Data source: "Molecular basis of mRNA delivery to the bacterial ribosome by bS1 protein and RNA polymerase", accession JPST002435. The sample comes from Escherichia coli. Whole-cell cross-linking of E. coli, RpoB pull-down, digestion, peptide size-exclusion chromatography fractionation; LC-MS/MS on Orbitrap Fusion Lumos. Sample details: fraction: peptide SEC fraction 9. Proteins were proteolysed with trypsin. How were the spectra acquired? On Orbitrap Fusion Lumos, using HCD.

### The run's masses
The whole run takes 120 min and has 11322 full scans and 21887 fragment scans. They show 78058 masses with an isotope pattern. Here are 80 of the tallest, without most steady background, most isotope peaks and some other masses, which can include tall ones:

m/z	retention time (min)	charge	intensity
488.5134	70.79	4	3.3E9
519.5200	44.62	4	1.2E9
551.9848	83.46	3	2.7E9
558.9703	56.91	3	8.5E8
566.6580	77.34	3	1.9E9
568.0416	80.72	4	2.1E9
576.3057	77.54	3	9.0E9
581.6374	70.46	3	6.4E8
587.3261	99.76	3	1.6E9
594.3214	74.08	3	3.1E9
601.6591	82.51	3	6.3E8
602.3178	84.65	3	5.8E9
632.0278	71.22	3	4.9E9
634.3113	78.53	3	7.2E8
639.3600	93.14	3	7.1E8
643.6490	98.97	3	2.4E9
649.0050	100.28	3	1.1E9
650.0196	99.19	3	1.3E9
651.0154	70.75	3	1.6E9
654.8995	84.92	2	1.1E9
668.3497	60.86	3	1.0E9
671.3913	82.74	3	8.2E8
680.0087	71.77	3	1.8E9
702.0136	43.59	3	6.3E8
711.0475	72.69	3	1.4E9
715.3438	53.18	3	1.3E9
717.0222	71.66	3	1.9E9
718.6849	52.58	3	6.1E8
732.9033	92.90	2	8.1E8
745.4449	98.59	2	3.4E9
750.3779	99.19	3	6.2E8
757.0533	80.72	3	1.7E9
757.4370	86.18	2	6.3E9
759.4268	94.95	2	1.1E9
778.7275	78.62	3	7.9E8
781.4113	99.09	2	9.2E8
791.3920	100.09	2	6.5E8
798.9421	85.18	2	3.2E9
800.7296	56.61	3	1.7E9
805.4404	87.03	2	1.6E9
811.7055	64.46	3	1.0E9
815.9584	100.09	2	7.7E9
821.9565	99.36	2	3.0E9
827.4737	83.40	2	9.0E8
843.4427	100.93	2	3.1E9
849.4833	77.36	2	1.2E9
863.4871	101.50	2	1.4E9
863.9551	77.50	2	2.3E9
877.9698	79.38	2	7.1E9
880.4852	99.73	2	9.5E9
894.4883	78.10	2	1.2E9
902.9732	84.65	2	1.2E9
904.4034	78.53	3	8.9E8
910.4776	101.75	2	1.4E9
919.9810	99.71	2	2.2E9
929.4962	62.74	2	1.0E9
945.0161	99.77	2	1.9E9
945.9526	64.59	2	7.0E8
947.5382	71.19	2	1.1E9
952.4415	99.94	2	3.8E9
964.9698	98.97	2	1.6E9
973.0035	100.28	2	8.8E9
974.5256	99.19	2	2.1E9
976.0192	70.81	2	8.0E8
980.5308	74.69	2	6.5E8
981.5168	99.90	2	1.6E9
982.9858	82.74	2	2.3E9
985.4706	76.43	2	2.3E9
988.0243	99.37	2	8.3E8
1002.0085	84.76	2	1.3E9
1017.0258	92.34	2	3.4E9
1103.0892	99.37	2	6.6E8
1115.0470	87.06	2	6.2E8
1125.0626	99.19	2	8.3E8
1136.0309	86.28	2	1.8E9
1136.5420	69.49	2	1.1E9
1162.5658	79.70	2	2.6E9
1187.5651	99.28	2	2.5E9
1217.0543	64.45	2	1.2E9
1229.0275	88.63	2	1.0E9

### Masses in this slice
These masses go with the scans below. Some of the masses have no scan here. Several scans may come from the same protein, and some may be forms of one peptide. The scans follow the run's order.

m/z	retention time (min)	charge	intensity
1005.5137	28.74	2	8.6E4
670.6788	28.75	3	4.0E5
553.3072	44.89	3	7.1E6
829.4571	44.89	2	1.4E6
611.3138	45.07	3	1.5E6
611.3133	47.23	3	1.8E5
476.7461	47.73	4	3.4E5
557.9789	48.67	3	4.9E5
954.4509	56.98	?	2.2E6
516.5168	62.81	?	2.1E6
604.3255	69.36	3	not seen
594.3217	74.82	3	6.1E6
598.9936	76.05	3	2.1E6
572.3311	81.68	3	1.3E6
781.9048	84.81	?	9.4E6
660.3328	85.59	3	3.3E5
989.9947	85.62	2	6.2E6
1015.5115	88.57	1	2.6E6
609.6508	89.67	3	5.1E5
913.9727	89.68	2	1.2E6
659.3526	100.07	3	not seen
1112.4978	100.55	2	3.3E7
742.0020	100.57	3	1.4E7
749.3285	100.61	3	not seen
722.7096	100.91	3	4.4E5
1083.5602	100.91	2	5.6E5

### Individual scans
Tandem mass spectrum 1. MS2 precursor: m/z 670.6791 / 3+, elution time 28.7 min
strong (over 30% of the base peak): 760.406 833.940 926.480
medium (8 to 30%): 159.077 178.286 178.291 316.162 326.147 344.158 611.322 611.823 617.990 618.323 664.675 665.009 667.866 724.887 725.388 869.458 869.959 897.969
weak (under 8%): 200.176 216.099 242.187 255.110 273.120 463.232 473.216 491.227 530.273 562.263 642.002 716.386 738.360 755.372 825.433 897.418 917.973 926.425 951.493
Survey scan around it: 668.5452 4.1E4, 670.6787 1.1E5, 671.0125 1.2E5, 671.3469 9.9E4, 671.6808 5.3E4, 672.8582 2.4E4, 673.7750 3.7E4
Hits:
#1 SAGGAFANINRPVSGPTHEK - 0.99
Source protein: Disulfide-bond oxidoreductase YghU (yghU, Q46845)
Explained peaks: b2 = 159.077, b3 = 216.099, b4-H2O = 255.110, b4 = 273.120, a5 = 316.162, b5-H2O = 326.147, b5 = 344.158, a6 = 463.232, b6-H2O = 473.216, b6 = 491.227, b11(2+) = 530.273, b7 = 562.263, y5 = 611.322, y18(3+) = 617.990, y18(3+) 13C = 618.323, p-H2O(3+) = 664.675, p-NH3(3+) = 665.009, y12(2+) = 667.866, y13(2+) = 724.887, y13(2+) 13C = 725.388, y7 = 755.372, y14(2+) = 760.406, y15-NH3(2+) = 825.433, y15(2+) = 833.940, y16(2+) = 869.458, y16(2+) 13C = 869.959, y17(2+) = 897.969, y18-NH3(2+) = 917.973, y18(2+) = 926.480, y9 = 951.493

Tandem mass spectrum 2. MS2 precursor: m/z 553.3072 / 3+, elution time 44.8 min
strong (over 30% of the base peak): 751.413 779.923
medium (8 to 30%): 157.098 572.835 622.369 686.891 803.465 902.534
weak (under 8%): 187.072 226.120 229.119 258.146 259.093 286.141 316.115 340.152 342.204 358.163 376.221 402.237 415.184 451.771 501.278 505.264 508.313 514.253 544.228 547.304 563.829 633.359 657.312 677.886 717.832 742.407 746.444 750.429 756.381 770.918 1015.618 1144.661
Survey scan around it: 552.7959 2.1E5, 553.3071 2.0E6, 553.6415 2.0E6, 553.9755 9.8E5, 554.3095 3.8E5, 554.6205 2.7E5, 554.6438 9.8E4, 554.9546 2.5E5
Hits:
#1 VGEEVEIVGIKETQK - 0.99
Source protein: Elongation factor Tu (tufA, P0A6N3)
Explained peaks: b2 = 157.098, internal GE = 187.072, internal EV = 229.119, a3 = 258.146, internal EE = 259.093, b3 = 286.141, internal GEE = 316.115, internal EEV-H2O = 340.152, internal VEI = 342.204, internal EEV = 358.163, y3 = 376.221, y7(2+) = 402.237, b4 = 415.184, y8(2+) = 451.771, y13(3+) = 501.278, y4 = 505.264, y9(2+) = 508.313, b5 = 514.253, p-H2O(3+) = 547.304, y10-H2O(2+) = 563.829, y10(2+) = 572.835, y11(2+) = 622.369, y5 = 633.359, y12-H2O(2+) = 677.886, y12(2+) = 686.891, y13-H2O(2+) = 742.407, y6 = 746.444, y13(2+) = 751.413, b7 = 756.381, y14-H2O(2+) = 770.918, y14(2+) = 779.923, y7 = 803.465, y8 = 902.534, y9 = 1015.618, y10 = 1144.661

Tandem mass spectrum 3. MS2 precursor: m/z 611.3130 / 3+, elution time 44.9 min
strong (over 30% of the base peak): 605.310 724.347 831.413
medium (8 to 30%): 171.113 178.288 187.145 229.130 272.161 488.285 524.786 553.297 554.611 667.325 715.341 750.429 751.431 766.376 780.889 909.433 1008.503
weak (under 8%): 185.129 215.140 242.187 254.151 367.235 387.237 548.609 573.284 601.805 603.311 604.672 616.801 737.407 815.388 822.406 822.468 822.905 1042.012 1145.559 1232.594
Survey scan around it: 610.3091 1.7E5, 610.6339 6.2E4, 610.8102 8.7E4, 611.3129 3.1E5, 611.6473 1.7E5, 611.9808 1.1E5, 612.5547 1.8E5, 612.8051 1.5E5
Hits:
#1 GITINTSHVE(me)YDTPTR(me) - 0.90
Source protein: Elongation factor Tu (tufA, P0A6N3)
Explained peaks: b2 = 171.113, internal IT-CO = 187.145, internal IT = 215.140, b3-H2O = 254.151, b3 = 272.161, b4-H2O = 367.235, y3 = 387.237, y4 = 488.285, y14(3+) = 554.611, y9(2+) = 573.284, y5 = 603.311, p-H2O(3+) = 605.310, y10(2+) = 616.801, y11(2+) = 667.325, y12-H2O(2+) = 715.341, y12(2+) = 724.347, y6 = 766.376, y13(2+) = 780.889, b15(2+) = 822.406, y14-NH3(2+) = 822.905, y14(2+) = 831.413, y7 = 909.433, y8 = 1008.503, y9 = 1145.559, y10 = 1232.594

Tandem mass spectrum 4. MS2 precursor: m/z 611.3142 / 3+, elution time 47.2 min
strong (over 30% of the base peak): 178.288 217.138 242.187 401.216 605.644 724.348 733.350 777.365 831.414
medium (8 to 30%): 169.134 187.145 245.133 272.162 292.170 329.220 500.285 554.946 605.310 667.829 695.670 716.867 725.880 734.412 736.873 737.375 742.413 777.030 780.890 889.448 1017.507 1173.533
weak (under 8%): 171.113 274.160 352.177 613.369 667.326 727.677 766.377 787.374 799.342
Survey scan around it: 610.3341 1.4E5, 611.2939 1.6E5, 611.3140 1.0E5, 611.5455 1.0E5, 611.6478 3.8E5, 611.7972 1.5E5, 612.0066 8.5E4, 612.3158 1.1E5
Hits: unknown

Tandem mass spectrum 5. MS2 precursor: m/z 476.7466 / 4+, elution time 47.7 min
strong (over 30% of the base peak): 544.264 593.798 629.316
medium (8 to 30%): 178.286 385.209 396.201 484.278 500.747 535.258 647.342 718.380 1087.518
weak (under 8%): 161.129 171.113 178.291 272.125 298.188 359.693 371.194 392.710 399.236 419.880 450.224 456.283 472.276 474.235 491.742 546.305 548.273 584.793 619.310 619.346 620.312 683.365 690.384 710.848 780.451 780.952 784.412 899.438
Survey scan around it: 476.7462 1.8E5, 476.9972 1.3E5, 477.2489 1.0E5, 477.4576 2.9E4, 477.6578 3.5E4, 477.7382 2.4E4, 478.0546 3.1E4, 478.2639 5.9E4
Hits: no confident match

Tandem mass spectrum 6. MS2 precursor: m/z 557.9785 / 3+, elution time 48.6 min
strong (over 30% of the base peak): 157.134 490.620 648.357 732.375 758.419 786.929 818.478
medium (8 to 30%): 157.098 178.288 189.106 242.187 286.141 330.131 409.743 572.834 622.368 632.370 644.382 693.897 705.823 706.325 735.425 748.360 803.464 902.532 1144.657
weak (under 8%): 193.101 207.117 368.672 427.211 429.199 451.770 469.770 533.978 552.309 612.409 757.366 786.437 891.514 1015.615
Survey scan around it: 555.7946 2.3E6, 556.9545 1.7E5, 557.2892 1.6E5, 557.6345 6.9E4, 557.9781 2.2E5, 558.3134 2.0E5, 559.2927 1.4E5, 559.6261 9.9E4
Compared with scan 2, this peptide measures about 14.01 Da heavier. Recurring here: that scan's b3, y7, y8, y8(2+), y9, y10, y10(2+) and y11(2+). Shifted by that mass, divided by the ion's charge: that scan's b4 to 429.199, y12(2+) to 693.897, y13(2+) to 758.419, y14(2+) to 786.929.
Hits:
#1 VGEE(me)VEIVGIKETQK - 0.90
Source protein: Elongation factor Tu (tufA, P0A6N3)
Explained peaks: b2 = 157.098, b3 = 286.141, internal GEE(me) = 330.131, b4 = 429.199, y8(2+) = 451.770, y10(2+) = 572.834, y11(2+) = 622.368, y12(2+) = 693.897, y13(2+) = 758.419, y7-NH3 = 786.437, y14(2+) = 786.929, y7 = 803.464, y8 = 902.532, y9 = 1015.615, y10 = 1144.657

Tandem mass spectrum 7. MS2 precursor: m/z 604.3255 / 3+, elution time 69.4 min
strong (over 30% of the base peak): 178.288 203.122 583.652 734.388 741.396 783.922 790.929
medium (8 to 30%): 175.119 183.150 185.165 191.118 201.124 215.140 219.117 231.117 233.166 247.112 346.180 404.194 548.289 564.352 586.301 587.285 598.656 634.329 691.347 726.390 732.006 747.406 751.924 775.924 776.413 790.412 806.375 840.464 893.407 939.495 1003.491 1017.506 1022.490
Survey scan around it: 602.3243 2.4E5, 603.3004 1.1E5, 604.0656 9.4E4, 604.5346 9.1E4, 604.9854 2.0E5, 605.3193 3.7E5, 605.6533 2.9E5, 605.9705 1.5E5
Hits: unassigned

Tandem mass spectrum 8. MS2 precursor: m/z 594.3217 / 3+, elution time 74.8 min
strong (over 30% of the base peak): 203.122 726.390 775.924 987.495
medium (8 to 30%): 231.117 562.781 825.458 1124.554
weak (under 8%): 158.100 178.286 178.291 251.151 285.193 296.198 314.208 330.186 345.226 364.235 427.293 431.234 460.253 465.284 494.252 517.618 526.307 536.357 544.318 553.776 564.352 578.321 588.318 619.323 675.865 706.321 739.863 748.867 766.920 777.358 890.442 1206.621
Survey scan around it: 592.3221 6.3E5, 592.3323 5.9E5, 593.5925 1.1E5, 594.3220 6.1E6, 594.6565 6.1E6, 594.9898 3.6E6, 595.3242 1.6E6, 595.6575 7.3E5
Hits:
#1 MVVTLIHPIAMDDGLR - 0.99
Source protein: Elongation factor Tu (tufA, P0A6N3)
Explained peaks: a2 = 203.122, b2 = 231.117, internal IH = 251.151, internal VTL-H2O = 296.198, internal VTL = 314.208, b3 = 330.186, y3 = 345.226, internal LIH = 364.235, internal VTLI = 427.293, b4 = 431.234, y4 = 460.253, internal TLIH = 465.284, y9(2+) = 494.252, y14(3+) = 517.618, b5-H2O = 526.307, b5 = 544.318, y10-H2O(2+) = 553.776, y10(2+) = 562.781, p-H2O(3+) = 588.318, y11(2+) = 619.323, y12(2+) = 675.865, y6 = 706.321, y13(2+) = 726.390, y14-H2O(2+) = 766.920, y14(2+) = 775.924, y7 = 777.358, y15(2+) = 825.458, y8 = 890.442, y9 = 987.495, y10 = 1124.554

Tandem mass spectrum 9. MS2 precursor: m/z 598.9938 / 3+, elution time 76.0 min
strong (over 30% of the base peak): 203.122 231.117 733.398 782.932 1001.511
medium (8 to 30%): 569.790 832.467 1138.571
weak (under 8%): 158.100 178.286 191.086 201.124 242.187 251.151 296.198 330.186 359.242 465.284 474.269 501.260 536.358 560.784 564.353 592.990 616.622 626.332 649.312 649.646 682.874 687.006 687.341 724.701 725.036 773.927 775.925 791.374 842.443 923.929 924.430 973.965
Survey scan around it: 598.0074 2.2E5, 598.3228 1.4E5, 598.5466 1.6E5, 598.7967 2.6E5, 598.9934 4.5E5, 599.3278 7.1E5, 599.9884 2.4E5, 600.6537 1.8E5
Against scan 8, the neutral mass is about 14.02 Da heavier. Recurring here: scan 8's b2 and b3. Moved by the same mass, divided by the ion's charge: that scan's y3 to 359.242, y4 to 474.269, y7 to 791.374, y9 to 1001.511, y9(2+) to 501.260.
Hits:
#1 MVVTLIHPIAMDDGLR(me) - 0.75
#2 MVVTLIHPIAMDD(me)GLR - 0.15
#3 anything else - 0.10
The doubt is over which residue is modified.
Source protein: Elongation factor Tu (tufA, P0A6N3)
Explained peaks under the best match: internal VT = 201.124, a2 = 203.122, b2 = 231.117, internal IH = 251.151, b3 = 330.186, y3 = 359.242, internal TLIH = 465.284, y4 = 474.269, y9(2+) = 501.260, y10-H2O(2+) = 560.784, y10(2+) = 569.790, p-H2O(3+) = 592.990, y11(2+) = 626.332, y12(2+) = 682.874, y13(2+) = 733.398, y14-H2O(2+) = 773.927, y14(2+) = 782.932, y7 = 791.374, y15(2+) = 832.467, y9 = 1001.511, y10 = 1138.571

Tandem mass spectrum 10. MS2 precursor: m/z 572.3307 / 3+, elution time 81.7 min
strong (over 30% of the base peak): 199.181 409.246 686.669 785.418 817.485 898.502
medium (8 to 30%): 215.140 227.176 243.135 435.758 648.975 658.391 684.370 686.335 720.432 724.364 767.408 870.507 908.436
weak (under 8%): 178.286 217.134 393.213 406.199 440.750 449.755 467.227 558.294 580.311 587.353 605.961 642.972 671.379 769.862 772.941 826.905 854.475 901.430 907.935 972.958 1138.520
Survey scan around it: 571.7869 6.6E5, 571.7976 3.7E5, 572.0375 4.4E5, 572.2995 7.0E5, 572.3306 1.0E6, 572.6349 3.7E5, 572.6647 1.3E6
Hits:
#1 AVLREDTIPFLEALK - 0.90
Source protein: GMP/IMP nucleotidase YrfG (yrfG, P64636)
Explained peaks: internal TI = 215.140, internal LE = 243.135, b7(2+) = 393.213, y7(2+) = 409.246, b8-H2O(2+) = 440.750, b8(2+) = 449.755, internal PFLEA = 558.294, internal PFLEAL = 671.379, b6 = 684.370, y6 = 720.432, b7-H2O = 767.408, y13(2+) = 772.941, b7 = 785.418, y7 = 817.485, a8 = 870.507, b8 = 898.502

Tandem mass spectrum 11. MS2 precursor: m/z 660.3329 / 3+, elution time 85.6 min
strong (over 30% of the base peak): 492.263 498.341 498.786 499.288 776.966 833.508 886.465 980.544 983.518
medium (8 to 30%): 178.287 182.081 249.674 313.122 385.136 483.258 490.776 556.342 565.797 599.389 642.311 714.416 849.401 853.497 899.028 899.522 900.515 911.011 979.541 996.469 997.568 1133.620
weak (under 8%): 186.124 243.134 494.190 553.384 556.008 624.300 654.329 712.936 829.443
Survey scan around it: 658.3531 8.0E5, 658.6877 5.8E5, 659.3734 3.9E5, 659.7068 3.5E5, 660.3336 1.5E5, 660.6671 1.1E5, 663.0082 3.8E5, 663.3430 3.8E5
Hits:
#1 ELLSQYDFPGDDTPIVR(me) - 0.85
#2 anything else - 0.15
Source protein: Elongation factor Tu (tufA, P0A6N3)
Explained peaks: b2 = 243.134, y4(2+) = 249.674, internal PGDD = 385.136, y9-H2O(2+) = 483.258, y9(2+) = 492.263, internal SQYD = 494.190, y4 = 498.341, y10(2+) = 565.797, y5 = 599.389, p-H2O(3+) = 654.329, y6 = 714.416, y7 = 829.443, b7 = 849.401, y8 = 886.465, y9 = 983.518, b8 = 996.469

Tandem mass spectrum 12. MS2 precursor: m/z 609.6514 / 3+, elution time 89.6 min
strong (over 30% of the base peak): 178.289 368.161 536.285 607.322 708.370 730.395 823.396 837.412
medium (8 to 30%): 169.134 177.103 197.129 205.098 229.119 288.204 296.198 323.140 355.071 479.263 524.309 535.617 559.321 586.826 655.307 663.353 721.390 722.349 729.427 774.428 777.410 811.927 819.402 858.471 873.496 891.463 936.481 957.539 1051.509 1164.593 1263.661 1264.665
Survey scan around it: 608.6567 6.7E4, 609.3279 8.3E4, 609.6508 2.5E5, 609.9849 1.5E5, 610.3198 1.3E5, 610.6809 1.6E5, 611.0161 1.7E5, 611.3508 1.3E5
Hits:
#1 GFYPVVIDVETAGFNAK - 0.99
Source protein: Ribonuclease T (rnt, P66682)
Explained peaks: internal PV-CO = 169.134, a2 = 177.103, internal PV = 197.129, b2 = 205.098, internal ID = 229.119, internal PVV = 296.198, b3 = 368.161, y4 = 479.263, internal PVVID = 524.309, y5 = 536.285, y6 = 607.322, b6 = 663.353, y7 = 708.370, y14-H2O(2+) = 721.390, y14(2+) = 730.395, y15(2+) = 811.927, y8-H2O = 819.402, y8 = 837.412, b8 = 891.463, y9 = 936.481, y10 = 1051.509, y11 = 1164.593, y12 = 1263.661, y12 13C = 1264.665

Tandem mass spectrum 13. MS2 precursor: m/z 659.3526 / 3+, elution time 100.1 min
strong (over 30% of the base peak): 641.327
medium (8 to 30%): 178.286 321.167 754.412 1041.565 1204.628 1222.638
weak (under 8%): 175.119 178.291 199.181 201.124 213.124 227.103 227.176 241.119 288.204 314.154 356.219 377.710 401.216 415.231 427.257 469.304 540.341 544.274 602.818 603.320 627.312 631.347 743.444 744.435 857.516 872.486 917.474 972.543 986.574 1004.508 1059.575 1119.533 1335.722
Hits:
#1 ILELAGFLDSYIPEPE(me)R - 0.45
#2 ILELAGFLDSYIPE(me)PER - 0.45
The doubt is over which residue is modified.
Source protein: Elongation factor Tu (tufA, P0A6N3)
Explained peaks under the best match: y1 = 175.119, a2 = 199.181, internal PE(me)-CO = 213.124, internal PE = 227.103, b2 = 227.176, internal PE(me) = 241.119, y5(2+) = 321.167, b3 = 356.219, y6(2+) = 377.710, y3 = 415.231, internal LELA = 427.257, b4 = 469.304, b5 = 540.341, y4 = 544.274, y5 = 641.327, b7 = 744.435, y6 = 754.412, b8 = 857.516, y7 = 917.474, b9 = 972.543, y8 = 1004.508, b10-H2O = 1041.565, b10 = 1059.575, y9 = 1119.533, b11-H2O = 1204.628, b11 = 1222.638, b12 = 1335.722

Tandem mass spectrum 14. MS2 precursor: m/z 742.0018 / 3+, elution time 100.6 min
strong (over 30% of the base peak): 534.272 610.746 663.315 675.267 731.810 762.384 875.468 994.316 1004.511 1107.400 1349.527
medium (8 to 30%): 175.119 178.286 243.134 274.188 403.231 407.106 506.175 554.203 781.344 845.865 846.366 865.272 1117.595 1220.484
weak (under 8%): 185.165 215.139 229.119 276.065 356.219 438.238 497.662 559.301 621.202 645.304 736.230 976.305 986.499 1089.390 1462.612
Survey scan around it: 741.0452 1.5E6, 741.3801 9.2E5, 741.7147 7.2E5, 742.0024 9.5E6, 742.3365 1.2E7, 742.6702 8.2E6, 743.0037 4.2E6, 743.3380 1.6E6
Hits:
#1 C(cam)DMVDDEELLELVEMEVR - 0.99
Source protein: Elongation factor Tu (tufA, P0A6N3)
Explained peaks: y1 = 175.119, internal EL-CO = 215.139, internal VE = 229.119, internal EL = 243.134, y2 = 274.188, b2 = 276.065, internal ELL = 356.219, y3 = 403.231, b3 = 407.106, y7(2+) = 438.238, b4 = 506.175, y4 = 534.272, y9(2+) = 559.301, b5 = 621.202, y5-H2O = 645.304, y5 = 663.315, b6 = 736.230, y6 = 762.384, b7 = 865.272, y7 = 875.468, b8-H2O = 976.305, y8-H2O = 986.499, b8 = 994.316, y8 = 1004.511, b9-H2O = 1089.390, b9 = 1107.400, y9 = 1117.595, b10 = 1220.484, b11 = 1349.527, b12 = 1462.612

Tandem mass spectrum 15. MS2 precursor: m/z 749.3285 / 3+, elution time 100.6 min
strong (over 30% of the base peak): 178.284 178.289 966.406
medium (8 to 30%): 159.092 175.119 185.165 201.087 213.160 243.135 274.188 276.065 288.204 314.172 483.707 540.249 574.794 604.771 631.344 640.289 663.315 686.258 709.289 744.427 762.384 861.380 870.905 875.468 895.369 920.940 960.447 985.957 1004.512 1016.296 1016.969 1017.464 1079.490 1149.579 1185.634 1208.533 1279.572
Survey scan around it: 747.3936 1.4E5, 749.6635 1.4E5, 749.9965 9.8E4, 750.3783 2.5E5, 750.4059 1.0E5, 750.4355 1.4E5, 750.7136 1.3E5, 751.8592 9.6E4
Relative to scan 14, the neutral mass is about 21.98 Da heavier. Shared peaks include scan 14's b2, y1, y2, y5, y6, y7 and y8. Moved by the same mass: scan 14's b8 to 1016.296.
Hits:
#1 C(cam)DMVDDEELLELVEMEVR, carrying a sodium ion in place of a proton (+21.982 Da) at an undetermined site - 0.90
Source protein: Elongation factor Tu (tufA, P0A6N3)
Explained peaks: y1 = 175.119, y2 = 274.188, b2 = 276.065, y5 = 663.315, y6 = 762.384, y14(2+) = 870.905, y7 = 875.468, y16(2+) = 985.957, y8 = 1004.512, b8 = 1016.296

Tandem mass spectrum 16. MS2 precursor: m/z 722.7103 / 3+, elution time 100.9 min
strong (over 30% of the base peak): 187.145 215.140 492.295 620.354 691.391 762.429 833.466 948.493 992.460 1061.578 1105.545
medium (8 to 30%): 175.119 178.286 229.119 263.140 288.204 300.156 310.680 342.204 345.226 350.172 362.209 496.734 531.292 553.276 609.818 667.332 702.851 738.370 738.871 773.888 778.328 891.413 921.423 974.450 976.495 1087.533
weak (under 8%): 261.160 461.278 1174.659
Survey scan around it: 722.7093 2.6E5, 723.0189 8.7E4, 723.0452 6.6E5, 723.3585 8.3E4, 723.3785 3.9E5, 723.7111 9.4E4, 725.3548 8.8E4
Hits:
#1 TLFIDDSEAILDAAAQFGIR - 0.99
Source protein: GMP/IMP nucleotidase YrfG (yrfG, P64636)
Explained peaks: y1 = 175.119, a2 = 187.145, b2 = 215.140, internal ID = 229.119, internal LF = 261.160, y2 = 288.204, internal LDA = 300.156, y5(2+) = 310.680, internal ILD = 342.204, y3 = 345.226, b3 = 362.209, y4 = 492.295, y10(2+) = 531.292, y5 = 620.354, y6 = 691.391, y7 = 762.429, y8 = 833.466, b8 = 921.423, y9 = 948.493, b9-H2O = 974.450, y18(2+) = 976.495, b9 = 992.460, y10 = 1061.578, b10-H2O = 1087.533, b10 = 1105.545, y11 = 1174.659

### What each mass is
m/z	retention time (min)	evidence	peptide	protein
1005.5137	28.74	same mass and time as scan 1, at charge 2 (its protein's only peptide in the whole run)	SAGGAFANINRPVSGPTHEK	yghU (rests on one peptide)
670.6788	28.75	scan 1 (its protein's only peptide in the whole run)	SAGGAFANINRPVSGPTHEK	yghU (rests on one peptide)
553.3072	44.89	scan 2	VGEEVEIVGIKETQK	tufA
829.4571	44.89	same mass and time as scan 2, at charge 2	VGEEVEIVGIKETQK	tufA
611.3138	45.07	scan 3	GITINTSHVE(me)YDTPTR(me)	tufA
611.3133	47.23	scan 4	not assigned	-
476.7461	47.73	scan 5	not assigned	-
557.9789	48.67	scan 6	VGEE(me)VEIVGIKETQK	tufA
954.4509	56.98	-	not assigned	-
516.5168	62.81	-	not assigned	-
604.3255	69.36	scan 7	not assigned	-
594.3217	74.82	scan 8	MVVTLIHPIAMDDGLR	tufA
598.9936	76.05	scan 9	MVVTLIHPIAMDDGLR(me) (site uncertain)	tufA
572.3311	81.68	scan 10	AVLREDTIPFLEALK	yrfG
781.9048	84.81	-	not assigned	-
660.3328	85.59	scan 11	ELLSQYDFPGDDTPIVR(me)	tufA
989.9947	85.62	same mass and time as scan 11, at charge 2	ELLSQYDFPGDDTPIVR(me)	tufA
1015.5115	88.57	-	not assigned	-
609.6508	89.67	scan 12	GFYPVVIDVETAGFNAK	rnt
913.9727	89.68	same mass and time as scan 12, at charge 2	GFYPVVIDVETAGFNAK	rnt
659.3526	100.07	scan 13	ILELAGFLDSYIPEPE(me)R (site uncertain)	tufA
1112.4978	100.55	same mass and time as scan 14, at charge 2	C(cam)DMVDDEELLELVEMEVR	tufA
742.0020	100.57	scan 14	C(cam)DMVDDEELLELVEMEVR	tufA
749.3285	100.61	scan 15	C(cam)DMVDDEELLELVEMEVR plus a sodium ion in place of a proton (+21.982 Da), site not determined	tufA
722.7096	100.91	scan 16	TLFIDDSEAILDAAAQFGIR	yrfG
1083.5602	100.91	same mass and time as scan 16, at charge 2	TLFIDDSEAILDAAAQFGIR	yrfG

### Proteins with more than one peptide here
- Scans 2, 3, 6, 8, 9, 11, 13, 14 and 15: 6 peptides of Elongation factor Tu (tufA, P0A6N3). These scans cover residues 60-75, 138-172, 189-205, 239-253 and 359-374 of its 394 residues.
- Scans 10 and 16: 2 peptides of GMP/IMP nucleotidase YrfG (yrfG, P64636). These scans cover residues 92-106 and 169-188 of its 222 residues.